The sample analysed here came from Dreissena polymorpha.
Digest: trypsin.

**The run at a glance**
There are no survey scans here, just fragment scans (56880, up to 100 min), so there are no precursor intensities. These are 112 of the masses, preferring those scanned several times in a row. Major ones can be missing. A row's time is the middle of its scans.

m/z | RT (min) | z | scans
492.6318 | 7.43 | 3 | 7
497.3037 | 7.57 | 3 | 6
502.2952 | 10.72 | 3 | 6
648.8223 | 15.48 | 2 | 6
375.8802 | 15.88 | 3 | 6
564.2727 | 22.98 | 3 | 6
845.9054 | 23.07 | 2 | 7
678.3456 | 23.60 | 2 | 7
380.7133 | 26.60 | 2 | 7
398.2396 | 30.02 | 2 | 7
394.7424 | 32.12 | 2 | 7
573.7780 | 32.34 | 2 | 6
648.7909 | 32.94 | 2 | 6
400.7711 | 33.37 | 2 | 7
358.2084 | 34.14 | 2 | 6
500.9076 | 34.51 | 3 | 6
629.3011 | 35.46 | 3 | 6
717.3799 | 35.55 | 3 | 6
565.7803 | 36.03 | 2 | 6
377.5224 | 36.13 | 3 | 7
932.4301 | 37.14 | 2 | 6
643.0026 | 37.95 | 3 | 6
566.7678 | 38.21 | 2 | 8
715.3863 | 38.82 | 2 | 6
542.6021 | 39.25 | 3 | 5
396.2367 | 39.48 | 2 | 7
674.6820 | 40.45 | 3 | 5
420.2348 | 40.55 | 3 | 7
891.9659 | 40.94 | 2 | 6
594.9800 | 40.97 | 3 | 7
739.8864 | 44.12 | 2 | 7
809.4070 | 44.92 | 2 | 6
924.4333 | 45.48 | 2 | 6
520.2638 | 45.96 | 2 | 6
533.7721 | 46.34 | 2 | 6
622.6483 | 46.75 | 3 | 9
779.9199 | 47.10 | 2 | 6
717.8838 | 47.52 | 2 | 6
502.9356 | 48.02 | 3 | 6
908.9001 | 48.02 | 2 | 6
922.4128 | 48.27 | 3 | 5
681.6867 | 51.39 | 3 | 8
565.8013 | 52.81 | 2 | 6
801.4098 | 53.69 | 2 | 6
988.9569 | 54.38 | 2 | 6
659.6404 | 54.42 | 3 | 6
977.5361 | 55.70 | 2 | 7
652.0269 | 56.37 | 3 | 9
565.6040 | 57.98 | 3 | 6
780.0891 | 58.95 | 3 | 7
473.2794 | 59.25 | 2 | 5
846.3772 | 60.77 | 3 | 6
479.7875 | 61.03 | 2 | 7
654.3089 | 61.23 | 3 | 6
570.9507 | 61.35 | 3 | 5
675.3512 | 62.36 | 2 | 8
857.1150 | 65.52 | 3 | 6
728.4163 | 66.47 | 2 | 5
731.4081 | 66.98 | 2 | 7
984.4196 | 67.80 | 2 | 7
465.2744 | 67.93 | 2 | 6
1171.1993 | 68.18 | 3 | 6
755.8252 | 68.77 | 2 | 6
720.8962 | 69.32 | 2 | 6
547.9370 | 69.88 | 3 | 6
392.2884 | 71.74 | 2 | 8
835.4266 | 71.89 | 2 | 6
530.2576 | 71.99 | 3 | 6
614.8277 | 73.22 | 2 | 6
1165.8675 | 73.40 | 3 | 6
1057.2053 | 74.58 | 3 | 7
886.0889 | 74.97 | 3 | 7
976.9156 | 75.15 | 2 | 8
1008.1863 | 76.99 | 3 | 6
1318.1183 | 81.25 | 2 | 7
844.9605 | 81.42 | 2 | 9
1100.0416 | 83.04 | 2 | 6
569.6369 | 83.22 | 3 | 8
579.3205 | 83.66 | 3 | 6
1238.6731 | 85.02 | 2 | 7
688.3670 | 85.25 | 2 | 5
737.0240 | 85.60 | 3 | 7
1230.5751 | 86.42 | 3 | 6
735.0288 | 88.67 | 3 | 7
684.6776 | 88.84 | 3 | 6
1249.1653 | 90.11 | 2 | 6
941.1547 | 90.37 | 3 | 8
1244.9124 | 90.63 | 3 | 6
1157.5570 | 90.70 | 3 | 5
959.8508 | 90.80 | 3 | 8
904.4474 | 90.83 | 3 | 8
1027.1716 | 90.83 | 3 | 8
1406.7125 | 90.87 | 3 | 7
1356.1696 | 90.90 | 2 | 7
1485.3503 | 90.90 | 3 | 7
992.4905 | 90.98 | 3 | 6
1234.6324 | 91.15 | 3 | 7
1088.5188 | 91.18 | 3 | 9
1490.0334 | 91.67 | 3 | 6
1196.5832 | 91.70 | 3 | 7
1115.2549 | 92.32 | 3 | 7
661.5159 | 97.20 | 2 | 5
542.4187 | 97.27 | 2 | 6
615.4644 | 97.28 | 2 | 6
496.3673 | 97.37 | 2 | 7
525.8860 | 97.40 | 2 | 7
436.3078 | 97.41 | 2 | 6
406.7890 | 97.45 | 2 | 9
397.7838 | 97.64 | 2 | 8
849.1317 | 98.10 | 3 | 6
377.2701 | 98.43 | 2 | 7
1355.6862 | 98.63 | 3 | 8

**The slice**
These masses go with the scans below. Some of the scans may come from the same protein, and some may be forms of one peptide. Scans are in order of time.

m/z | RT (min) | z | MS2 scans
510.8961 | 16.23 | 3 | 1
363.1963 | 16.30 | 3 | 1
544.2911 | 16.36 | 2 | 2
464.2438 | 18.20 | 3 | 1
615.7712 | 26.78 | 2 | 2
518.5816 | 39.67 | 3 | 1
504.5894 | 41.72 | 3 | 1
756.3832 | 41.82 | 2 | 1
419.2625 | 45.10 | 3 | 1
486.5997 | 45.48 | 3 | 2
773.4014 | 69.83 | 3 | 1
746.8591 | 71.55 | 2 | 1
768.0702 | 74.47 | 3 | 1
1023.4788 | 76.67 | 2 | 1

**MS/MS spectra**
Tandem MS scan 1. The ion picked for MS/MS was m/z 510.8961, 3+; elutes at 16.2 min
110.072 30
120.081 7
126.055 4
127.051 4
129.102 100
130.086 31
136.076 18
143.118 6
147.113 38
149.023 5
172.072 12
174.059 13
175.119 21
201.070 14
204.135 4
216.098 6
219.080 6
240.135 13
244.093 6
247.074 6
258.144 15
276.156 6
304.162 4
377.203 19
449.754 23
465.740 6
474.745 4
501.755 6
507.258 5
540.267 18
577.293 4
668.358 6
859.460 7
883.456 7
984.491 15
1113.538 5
Assignment: MDGNETSQKYTEK, probability 0.99
Source protein: Alanine--tRNA ligase (DPMN_169393, A0A9D4DV47)
Peaks accounted for: y1 (147.113); y2 (276.156); y3 (377.203); y4 (540.267); y5 (668.358); y7 (883.456); y8 (984.491); y9 (1113.538); b2 (247.074); y1-H2O (129.102); y1-NH3 (130.086); y2-H2O (258.144); a2 (219.080); SQKY internal (507.258); Imm-Y (136.076)

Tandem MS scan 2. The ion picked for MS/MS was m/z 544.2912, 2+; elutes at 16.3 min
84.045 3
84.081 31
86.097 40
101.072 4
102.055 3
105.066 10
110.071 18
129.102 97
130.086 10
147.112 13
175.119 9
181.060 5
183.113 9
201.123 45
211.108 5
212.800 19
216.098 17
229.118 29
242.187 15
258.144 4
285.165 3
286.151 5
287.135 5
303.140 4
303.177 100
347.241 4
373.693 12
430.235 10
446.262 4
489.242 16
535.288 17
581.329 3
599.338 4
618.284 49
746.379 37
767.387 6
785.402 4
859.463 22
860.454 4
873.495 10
Assignment: EVLKEADQR, probability 0.99
Source protein: Alanine--tRNA ligase (DPMN_169393, A0A9D4DV47)
Peaks accounted for: y1 (175.119); y2 (303.177); y4 (489.242); y5 (618.284); y6 (746.379); y6^2 (373.693); y7 (859.463); y7^2 (430.235); b2 (229.118); b5 (599.338); b7 (785.402); y2-H2O (285.165); y2-NH3 (286.151); b2-H2O (211.108); b5-H2O (581.329); b7-H2O (767.387); a1 (102.055); a2 (201.123); precursor-H2O^2 (535.288); LK internal (242.187); KE internal (258.144); Imm-E-H2O (84.045); Imm-K-NH3 (84.081); Imm-L/I (86.097); Imm-Q (101.072)

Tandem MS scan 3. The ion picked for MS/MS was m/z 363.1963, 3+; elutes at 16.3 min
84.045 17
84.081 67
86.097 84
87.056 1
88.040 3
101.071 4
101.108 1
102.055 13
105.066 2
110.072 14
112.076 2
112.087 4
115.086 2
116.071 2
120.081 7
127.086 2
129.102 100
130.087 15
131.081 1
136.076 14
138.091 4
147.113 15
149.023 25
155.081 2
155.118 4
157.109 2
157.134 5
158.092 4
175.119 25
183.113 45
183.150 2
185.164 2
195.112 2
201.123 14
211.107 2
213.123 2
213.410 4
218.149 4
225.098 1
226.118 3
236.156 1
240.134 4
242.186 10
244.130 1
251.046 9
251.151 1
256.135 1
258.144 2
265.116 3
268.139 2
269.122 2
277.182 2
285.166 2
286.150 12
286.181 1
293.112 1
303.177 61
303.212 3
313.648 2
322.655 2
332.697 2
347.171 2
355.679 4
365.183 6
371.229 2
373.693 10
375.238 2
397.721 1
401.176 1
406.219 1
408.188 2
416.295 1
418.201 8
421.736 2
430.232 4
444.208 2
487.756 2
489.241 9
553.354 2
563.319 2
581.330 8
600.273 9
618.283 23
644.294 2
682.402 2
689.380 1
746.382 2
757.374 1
Same neutral mass as scan 2, at another charge and at about the same time. Recurring here: scan 2's y1, y2, y4, y5, y6, y6^2 and y7^2.
Assignment: EVLKEADQR, probability 0.99
Source protein: Alanine--tRNA ligase (DPMN_169393, A0A9D4DV47)
Peaks accounted for: y1 (175.119); y2 (303.177); y3 (418.201); y4 (489.241); y5 (618.283); y6 (746.382); y6^2 (373.693); y7^2 (430.232); y1-H2O (157.109); y1-NH3 (158.092); y2-H2O (285.166); y2-NH3 (286.150); y3-NH3 (401.176); y5-H2O (600.273); y6-NH3^2 (365.183); b2-H2O (211.107); b5-H2O (581.330); a1 (102.055); a2 (201.123); LKE internal (371.229); KEAD internal (444.208); Imm-E-H2O (84.045); Imm-K-NH3 (84.081); Imm-L/I (86.097); Imm-D (88.040); Imm-Q (101.071); Imm-K (101.108); Imm-R-NH3 (112.087)

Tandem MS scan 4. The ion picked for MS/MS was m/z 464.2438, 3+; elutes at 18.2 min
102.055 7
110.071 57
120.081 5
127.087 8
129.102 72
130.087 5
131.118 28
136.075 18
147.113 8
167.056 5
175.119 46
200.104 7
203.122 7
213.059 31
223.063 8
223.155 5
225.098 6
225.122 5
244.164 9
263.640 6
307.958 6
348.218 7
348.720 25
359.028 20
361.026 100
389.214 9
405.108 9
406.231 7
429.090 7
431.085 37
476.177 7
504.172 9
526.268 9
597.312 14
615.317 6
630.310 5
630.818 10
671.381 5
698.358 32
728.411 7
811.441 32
Assignment: LQNSHLTAHVDR, probability 0.99
Source protein: Glycoside hydrolase family 38 central domain-containing protein (DPMN_043455, A0A9D4D2Q8)
Peaks accounted for: y1 (175.119); y3 (389.214); y4 (526.268); y4^2 (263.640); y5 (597.312); y6 (698.358); y7 (811.441); y11-H2O^2 (630.310); b2-NH3 (225.122); Imm-H (110.071)

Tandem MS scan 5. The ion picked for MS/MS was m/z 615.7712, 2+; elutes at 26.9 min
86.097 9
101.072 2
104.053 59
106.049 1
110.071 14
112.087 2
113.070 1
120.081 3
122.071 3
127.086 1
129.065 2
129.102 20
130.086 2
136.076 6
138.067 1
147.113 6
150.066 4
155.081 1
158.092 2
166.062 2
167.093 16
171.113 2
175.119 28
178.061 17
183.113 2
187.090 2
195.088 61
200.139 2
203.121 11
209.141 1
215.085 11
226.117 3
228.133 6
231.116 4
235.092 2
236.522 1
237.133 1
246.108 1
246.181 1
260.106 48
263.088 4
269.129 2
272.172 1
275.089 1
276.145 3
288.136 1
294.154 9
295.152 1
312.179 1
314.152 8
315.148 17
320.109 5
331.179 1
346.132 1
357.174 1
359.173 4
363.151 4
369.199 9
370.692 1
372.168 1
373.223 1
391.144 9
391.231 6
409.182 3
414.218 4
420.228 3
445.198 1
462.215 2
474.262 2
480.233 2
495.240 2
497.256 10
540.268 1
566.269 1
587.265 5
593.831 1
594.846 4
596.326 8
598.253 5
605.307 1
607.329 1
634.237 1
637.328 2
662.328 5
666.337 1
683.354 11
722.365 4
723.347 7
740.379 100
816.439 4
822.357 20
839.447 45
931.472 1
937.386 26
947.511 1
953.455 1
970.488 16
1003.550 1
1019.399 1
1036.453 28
Assignment: GHVDC[Carbamidomethyl]GMGLER, probability 0.99
Source protein: Alanine--tRNA ligase (DPMN_169393, A0A9D4DV47)
Peaks accounted for: y1 (175.119); y4 (474.262); y5 (605.307); y6 (662.328); y7 (822.357); y8 (937.386); y9 (1036.453); y10^2 (587.265); b2 (195.088); b3 (294.154); b4 (409.182); y1-NH3 (158.092); b3-H2O (276.145); a2 (167.093); GMGL internal (359.173); Imm-L/I (86.097); Imm-M (104.053); Imm-H (110.071); Imm-R-NH3 (112.087)
Probably co-isolated: AGMMVGSVQGHR [z=2] - b2 (129.065); b3 (260.106); y2 (312.179); y3 (369.199); b4 (391.144); y4 (497.256); y5 (596.326); y6 (683.354); y7 (740.379); y8 (839.447); y9 (970.488)

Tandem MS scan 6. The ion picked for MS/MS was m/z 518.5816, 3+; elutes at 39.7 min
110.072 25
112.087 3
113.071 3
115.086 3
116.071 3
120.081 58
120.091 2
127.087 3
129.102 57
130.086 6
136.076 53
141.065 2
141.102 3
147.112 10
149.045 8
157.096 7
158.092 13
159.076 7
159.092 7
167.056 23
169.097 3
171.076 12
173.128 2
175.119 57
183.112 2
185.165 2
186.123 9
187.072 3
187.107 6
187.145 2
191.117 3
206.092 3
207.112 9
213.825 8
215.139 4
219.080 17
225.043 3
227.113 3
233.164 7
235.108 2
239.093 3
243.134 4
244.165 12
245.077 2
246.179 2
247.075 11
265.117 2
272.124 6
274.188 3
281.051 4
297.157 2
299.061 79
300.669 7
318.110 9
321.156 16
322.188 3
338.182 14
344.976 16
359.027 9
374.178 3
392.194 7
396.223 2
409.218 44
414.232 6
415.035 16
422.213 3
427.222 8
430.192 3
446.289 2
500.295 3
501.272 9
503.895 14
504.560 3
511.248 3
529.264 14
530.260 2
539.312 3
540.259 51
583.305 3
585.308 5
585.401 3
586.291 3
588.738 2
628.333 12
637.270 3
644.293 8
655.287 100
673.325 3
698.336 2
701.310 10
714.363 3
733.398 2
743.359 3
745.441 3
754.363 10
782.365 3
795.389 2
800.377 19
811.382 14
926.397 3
Assignment: VGKEDVDGVDMAYR, probability 0.99
Source protein: Alanine--tRNA ligase (DPMN_169393, A0A9D4DV47)
Peaks accounted for: y1 (175.119); y2 (338.182); y3 (409.218); y4 (540.259); y5 (655.287); y6 (754.363); y7 (811.382); y8 (926.397); b2 (157.096); b4 (414.232); b5 (529.264); b6 (628.333); b7 (743.359); b8 (800.377); y1-NH3 (158.092); y2-NH3 (321.156); y3-NH3 (392.194); y5-H2O (637.270); b4-H2O (396.223); b5-H2O (511.248); b8-H2O (782.365); a2 (129.102); GK internal (186.123); AY-CO internal (207.112); DM-CO internal (219.080); AY internal (235.108); ED internal (245.077); DM internal (247.075); VDG internal (272.124); DMA internal (318.110); GKED internal (430.192); Imm-R-NH3 (112.087); Imm-Y (136.076)

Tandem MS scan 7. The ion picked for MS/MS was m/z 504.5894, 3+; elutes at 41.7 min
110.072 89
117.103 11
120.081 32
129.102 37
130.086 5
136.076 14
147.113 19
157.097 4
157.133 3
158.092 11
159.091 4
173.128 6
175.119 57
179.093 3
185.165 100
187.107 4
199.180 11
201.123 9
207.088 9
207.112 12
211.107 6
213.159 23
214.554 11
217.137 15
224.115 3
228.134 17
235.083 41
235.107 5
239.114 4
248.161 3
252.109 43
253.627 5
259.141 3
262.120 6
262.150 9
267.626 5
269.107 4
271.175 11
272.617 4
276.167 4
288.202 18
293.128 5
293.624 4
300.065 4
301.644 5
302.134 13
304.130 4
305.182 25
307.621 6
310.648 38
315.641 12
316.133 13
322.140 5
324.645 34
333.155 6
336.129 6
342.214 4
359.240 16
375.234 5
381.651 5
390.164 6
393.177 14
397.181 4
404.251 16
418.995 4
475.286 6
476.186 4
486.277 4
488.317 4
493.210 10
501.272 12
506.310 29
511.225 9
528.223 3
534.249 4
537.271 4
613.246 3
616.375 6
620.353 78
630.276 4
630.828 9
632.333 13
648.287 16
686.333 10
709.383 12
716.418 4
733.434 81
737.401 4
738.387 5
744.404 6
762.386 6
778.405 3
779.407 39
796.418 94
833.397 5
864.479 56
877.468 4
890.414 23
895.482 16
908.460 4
Assignment: NHTGTHMLNFALR, probability 0.99
Source protein: Alanine--tRNA ligase (DPMN_169393, A0A9D4DV47)
Peaks accounted for: y1 (175.119); y2 (288.202); y3 (359.240); y4 (506.310); y5 (620.353); y6 (733.434); y7 (864.479); y8^2 (501.272); y11^2 (630.828); b2 (252.109); b5 (511.225); b6 (648.287); b6^2 (324.645); b7^2 (390.164); y1-NH3 (158.092); y2-NH3 (271.175); y3-NH3 (342.214); y6-NH3 (716.418); b2-NH3 (235.083); b3-NH3 (336.129); b5-H2O (493.210); b6-H2O (630.276); b6-H2O^2 (315.641); b6-NH3^2 (316.133); b7-NH3^2 (381.651); a2 (224.115); LN internal (228.134); HT internal (239.114); NF internal (262.120); HM internal (269.107); NFA internal (333.155); HTGT internal (397.181); Imm-H (110.072); Imm-F (120.081)

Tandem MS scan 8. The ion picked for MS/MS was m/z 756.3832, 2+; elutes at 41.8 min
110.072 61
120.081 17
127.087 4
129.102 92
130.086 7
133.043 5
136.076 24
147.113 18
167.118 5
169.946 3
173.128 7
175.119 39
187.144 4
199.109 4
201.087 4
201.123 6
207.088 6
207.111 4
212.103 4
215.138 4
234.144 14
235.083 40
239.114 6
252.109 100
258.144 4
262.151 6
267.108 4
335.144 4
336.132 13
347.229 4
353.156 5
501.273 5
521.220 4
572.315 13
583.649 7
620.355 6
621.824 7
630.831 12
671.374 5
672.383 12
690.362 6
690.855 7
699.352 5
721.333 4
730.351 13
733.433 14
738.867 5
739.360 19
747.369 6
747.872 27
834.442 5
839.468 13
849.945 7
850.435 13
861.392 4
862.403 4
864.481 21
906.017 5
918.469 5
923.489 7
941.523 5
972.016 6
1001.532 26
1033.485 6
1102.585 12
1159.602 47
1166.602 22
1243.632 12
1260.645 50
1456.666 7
Same neutral mass as scan 7, in a different charge state and at about the same time. Recurring here: that scan's b2, y1, y5, y6, y7, y8^2 and y11^2.
Assignment: NHTGTHMLNFALR, probability 0.99
Source protein: Alanine--tRNA ligase (DPMN_169393, A0A9D4DV47)
Peaks accounted for: y1 (175.119); y5 (620.355); y6 (733.433); y7 (864.481); y8 (1001.532); y8^2 (501.273); y9 (1102.585); y10 (1159.602); y11 (1260.645); y11^2 (630.831); y12^2 (699.352); b2 (252.109); b3 (353.156); y11-NH3 (1243.632); y11-H2O^2 (621.824); y12-H2O^2 (690.362); y12-NH3^2 (690.855); b2-NH3 (235.083); b3-H2O (335.144); b3-NH3 (336.132); precursor-H2O^2 (747.369); precursor-NH3^2 (747.872); HT internal (239.114); Imm-H (110.072); Imm-F (120.081)

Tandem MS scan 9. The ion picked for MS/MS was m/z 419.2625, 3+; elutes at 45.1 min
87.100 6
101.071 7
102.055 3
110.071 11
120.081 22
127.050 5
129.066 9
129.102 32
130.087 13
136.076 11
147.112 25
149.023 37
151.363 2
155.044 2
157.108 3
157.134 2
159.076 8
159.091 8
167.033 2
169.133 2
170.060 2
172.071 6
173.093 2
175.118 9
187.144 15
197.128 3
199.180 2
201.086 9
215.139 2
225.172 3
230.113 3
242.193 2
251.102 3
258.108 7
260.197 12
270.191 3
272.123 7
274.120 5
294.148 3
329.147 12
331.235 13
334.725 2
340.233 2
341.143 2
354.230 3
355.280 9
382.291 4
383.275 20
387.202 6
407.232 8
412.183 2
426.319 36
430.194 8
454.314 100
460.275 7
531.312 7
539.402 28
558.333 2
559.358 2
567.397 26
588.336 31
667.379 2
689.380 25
Assignment: RIIAITGAEALK, probability 0.99
Source protein: Alanine--tRNA ligase (DPMN_169393, A0A9D4DV47)
Peaks accounted for: y1 (147.112); y2 (260.197); y3 (331.235); y4 (460.275); y5 (531.312); y6 (588.336); y7 (689.380); b2 (270.191); b3 (383.275); b4 (454.314); b5 (567.397); b6^2 (334.725); y1-H2O (129.102); y1-NH3 (130.087); b7-H2O^2 (354.230); a3 (355.280); a4 (426.319); a5 (539.402); GA-CO internal (101.071); GA internal (129.066); TG internal (159.076); AE-CO internal (173.093); IT-CO internal (187.144); IT-H2O internal (197.128); AE internal (201.086); IT internal (215.139); TGA internal (230.113); GAE internal (258.108); AEA internal (272.123); GAEA internal (329.147); Imm-E (102.055)

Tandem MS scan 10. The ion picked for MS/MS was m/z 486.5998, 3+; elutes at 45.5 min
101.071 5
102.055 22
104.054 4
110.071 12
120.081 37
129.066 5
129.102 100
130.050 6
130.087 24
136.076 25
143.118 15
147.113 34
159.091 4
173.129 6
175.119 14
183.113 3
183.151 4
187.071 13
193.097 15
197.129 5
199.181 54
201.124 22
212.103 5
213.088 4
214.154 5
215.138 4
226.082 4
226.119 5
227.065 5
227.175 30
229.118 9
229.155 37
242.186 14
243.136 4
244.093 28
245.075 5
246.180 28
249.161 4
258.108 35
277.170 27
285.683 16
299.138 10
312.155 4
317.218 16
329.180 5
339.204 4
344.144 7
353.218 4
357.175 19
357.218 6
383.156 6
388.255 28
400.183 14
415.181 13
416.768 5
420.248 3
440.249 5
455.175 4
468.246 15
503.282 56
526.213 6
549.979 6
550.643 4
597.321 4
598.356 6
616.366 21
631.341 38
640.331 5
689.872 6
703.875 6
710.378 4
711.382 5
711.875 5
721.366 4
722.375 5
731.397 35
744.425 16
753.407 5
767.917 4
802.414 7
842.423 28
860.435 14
Assignment: LKDQIEDIDAAVK, probability 0.99
Source protein: Transcriptional coactivator p15 (PC4) C-terminal domain-containing protein (DPMN_048374, A0A9D4DBH5)
Peaks accounted for: y1 (147.113); y2 (246.180); y3 (317.218); y4 (388.255); y5 (503.282); y6 (616.366); y7 (731.397); y8 (860.435); b2 (242.186); b5 (598.356); b7 (842.423); y1-H2O (129.102); y1-NH3 (130.087); y2-NH3 (229.155); b3-H2O (339.204); b4-NH3 (468.246); b6-NH3 (710.378); DAA internal (258.108); DID internal (344.144); DQI internal (357.175); DIDA internal (415.181); Imm-Q (101.071); Imm-E (102.055)

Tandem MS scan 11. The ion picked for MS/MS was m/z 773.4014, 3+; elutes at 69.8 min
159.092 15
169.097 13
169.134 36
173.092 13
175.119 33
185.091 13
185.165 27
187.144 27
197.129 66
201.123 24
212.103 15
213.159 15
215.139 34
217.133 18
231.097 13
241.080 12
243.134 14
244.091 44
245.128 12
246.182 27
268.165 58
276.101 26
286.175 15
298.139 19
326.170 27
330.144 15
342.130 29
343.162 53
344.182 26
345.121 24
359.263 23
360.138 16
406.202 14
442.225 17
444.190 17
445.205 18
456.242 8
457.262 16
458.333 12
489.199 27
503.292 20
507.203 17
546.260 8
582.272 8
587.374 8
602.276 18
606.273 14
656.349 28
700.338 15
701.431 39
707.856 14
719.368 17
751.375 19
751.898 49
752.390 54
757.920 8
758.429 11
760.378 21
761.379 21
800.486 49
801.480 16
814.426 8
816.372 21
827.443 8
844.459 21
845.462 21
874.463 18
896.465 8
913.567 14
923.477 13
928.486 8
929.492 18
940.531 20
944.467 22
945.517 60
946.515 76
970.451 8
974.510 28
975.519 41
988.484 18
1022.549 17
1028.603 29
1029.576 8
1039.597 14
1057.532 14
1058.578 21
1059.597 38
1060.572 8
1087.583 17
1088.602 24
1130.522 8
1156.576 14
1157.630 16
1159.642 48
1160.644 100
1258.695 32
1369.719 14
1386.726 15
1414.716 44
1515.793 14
Assignment: GAM[Oxidation]SVNEVKQTEDIVNEVIVK, probability 0.99
Source protein: Alanine--tRNA ligase (DPMN_169393, A0A9D4DV47)
Peaks accounted for: y2 (246.182); y3 (359.263); y4 (458.333); y5 (587.374); y6 (701.431); y7 (800.486); y8 (913.567); y9 (1028.603); y10 (1157.630); y11 (1258.695); y12 (1386.726); y13^2 (757.920); b3 (276.101); y12-NH3 (1369.719); b3-CH4SO (212.103); b4-H2O (345.121); b5-H2O (444.190)

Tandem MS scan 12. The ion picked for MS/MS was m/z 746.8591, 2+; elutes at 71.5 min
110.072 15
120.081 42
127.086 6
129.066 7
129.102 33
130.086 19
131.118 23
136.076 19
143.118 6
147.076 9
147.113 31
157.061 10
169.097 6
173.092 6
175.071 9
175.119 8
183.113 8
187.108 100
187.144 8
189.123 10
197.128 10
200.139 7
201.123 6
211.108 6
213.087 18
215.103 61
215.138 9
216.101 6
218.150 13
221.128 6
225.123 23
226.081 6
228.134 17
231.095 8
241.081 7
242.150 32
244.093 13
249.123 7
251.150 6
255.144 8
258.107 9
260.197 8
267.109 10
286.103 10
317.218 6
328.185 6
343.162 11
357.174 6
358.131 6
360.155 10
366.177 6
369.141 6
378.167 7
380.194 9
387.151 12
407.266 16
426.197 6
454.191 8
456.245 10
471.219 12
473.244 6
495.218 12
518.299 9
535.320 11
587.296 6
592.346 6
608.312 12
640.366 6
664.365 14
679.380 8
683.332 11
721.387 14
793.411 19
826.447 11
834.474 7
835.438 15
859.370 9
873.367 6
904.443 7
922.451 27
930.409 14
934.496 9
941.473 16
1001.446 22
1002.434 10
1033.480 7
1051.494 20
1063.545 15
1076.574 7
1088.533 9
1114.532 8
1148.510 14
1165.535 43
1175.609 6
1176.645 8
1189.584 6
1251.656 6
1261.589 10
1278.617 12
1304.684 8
Assignment: DVINEEEEQFLK, probability 0.99
Source protein: Alanine--tRNA ligase (DPMN_169393, A0A9D4DV47)
Peaks accounted for: y1 (147.113); y2 (260.197); y3 (407.266); y4 (535.320); y5 (664.365); y6 (793.411); y7 (922.451); y8 (1051.494); y9 (1165.535); y10 (1278.617); b2 (215.103); b3 (328.185); y1-H2O (129.102); y1-NH3 (130.086); y4-NH3 (518.299); y7-H2O (904.443); y8-H2O (1033.480); y9-NH3 (1148.510); y10-NH3 (1261.589); a2 (187.108); INE internal (357.174); EEQ-H2O internal (369.141); EEQ internal (387.151); VINE internal (456.245); Imm-F (120.081)

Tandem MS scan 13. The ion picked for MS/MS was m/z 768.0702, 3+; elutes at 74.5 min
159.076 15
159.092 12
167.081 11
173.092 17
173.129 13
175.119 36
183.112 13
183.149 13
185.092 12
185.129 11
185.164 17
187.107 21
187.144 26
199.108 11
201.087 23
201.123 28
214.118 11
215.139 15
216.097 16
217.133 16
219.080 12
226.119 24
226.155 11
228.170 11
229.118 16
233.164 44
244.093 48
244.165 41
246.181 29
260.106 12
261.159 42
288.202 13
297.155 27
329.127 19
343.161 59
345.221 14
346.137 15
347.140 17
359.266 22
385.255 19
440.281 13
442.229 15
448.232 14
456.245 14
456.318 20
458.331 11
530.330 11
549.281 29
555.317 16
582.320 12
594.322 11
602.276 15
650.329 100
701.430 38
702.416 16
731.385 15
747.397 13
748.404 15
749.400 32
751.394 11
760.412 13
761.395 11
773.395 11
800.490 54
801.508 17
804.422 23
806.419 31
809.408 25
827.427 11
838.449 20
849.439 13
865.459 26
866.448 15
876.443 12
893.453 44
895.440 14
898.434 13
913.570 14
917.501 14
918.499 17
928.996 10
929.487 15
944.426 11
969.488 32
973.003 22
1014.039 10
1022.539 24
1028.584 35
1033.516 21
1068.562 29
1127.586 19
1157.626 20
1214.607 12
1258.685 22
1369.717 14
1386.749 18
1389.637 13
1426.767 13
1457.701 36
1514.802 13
Relative to scan 11, this peptide measures about 15.99 Da lighter. The peaks in common include that scan's y4, y6, y7, y8, y9, y10, y11 and y12. Moved by the same mass: that scan's b3 to 260.106.
Assignment: GAMSVNEVKQTEDIVNEVIVK, probability 0.99
Source protein: Alanine--tRNA ligase (DPMN_169393, A0A9D4DV47)
Peaks accounted for: y2 (246.181); y3 (359.266); y4 (458.331); y6 (701.430); y7 (800.490); y8 (913.570); y9 (1028.584); y10 (1157.626); y11 (1258.685); y12 (1386.749); y16^2 (928.996); b3 (260.106); b4 (347.140); b13 (1389.637); y2-H2O (228.170); y12-NH3 (1369.717); y13-NH3^2 (749.400); b4-H2O (329.127); b9-H2O (898.434)

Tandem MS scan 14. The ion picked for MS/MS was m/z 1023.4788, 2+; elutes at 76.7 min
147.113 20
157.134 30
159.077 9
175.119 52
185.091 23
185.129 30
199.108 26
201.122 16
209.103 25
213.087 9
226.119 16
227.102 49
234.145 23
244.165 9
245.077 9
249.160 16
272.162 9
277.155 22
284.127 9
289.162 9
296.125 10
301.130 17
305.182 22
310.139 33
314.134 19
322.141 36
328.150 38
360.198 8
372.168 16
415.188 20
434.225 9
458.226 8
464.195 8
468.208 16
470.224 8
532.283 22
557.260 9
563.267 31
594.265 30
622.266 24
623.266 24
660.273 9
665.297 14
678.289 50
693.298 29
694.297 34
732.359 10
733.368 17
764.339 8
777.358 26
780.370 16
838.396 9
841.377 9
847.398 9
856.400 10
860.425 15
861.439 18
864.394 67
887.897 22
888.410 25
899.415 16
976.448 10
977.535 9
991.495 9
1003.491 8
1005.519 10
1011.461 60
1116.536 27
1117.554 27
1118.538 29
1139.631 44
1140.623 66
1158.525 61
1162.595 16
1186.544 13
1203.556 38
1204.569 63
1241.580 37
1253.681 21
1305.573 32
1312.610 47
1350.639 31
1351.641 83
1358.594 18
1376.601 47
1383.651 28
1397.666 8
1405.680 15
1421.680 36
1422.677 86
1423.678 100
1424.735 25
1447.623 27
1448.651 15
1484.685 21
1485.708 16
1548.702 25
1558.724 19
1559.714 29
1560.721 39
Assignment: ALSPETAAM[Oxidation]FFSVDEEASK, probability 0.90
Source protein: Alanine--tRNA ligase (DPMN_169393, A0A9D4DV47)
Peaks accounted for: y1 (147.113); y2 (234.145); y3 (305.182); y4 (434.225); y5 (563.267); y6 (678.289); y7 (777.358); y8 (864.394); y9 (1011.461); y10 (1158.525); y11 (1305.573); y12 (1376.601); y13 (1447.623); y14 (1548.702); y16^2 (887.897); b2 (185.129); b3 (272.162); b9 (888.410); y6-H2O (660.273); y12-CH4SO (1312.610); y12-H2O (1358.594); y13-CH4SO (1383.651); y14-CH4SO (1484.685); b13-H2O (1350.639); a2 (157.134); a3 (244.165); SPE-H2O internal (296.125); PET-H2O internal (310.139); SPE internal (314.134); PET internal (328.150); PETAA internal (470.224)

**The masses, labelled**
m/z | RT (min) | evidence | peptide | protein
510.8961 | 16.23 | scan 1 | MDGNETSQKYTEK | Alanine--tRNA ligase (A0A9D4DV47)
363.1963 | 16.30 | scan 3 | EVLKEADQR | Alanine--tRNA ligase (A0A9D4DV47)
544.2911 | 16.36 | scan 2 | EVLKEADQR | Alanine--tRNA ligase (A0A9D4DV47)
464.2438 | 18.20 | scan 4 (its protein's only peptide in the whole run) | LQNSHLTAHVDR | Glycoside hydrolase family 38 central domain-containing protein (A0A9D4D2Q8) (rests on one peptide)
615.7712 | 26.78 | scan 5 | GHVDC[Carbamidomethyl]GMGLER | Alanine--tRNA ligase (A0A9D4DV47)
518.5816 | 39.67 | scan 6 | VGKEDVDGVDMAYR | Alanine--tRNA ligase (A0A9D4DV47)
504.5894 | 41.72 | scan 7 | NHTGTHMLNFALR | Alanine--tRNA ligase (A0A9D4DV47)
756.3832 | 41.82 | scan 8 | NHTGTHMLNFALR | Alanine--tRNA ligase (A0A9D4DV47)
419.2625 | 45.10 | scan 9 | RIIAITGAEALK | Alanine--tRNA ligase (A0A9D4DV47)
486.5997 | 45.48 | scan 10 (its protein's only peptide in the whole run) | LKDQIEDIDAAVK | Transcriptional coactivator p15 (PC4) C-terminal domain-containing protein (A0A9D4DBH5) (rests on one peptide)
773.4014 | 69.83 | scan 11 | GAM[Oxidation]SVNEVKQTEDIVNEVIVK | Alanine--tRNA ligase (A0A9D4DV47)
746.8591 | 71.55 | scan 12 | DVINEEEEQFLK | Alanine--tRNA ligase (A0A9D4DV47)
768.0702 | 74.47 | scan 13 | GAMSVNEVKQTEDIVNEVIVK | Alanine--tRNA ligase (A0A9D4DV47)
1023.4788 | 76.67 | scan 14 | ALSPETAAM[Oxidation]FFSVDEEASK | Alanine--tRNA ligase (A0A9D4DV47)

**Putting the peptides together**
- Scans 1, 2, 3, 5, 6, 7, 8, 9, 11, 12, 13 and 14: 9 peptides of Alanine--tRNA ligase (DPMN_169393, A0A9D4DV47). These scans cover residues 76-86, 123-136, 213-224, 441-462, 479-499, 588-599, 618-630 and 721-739 of its 805 residues.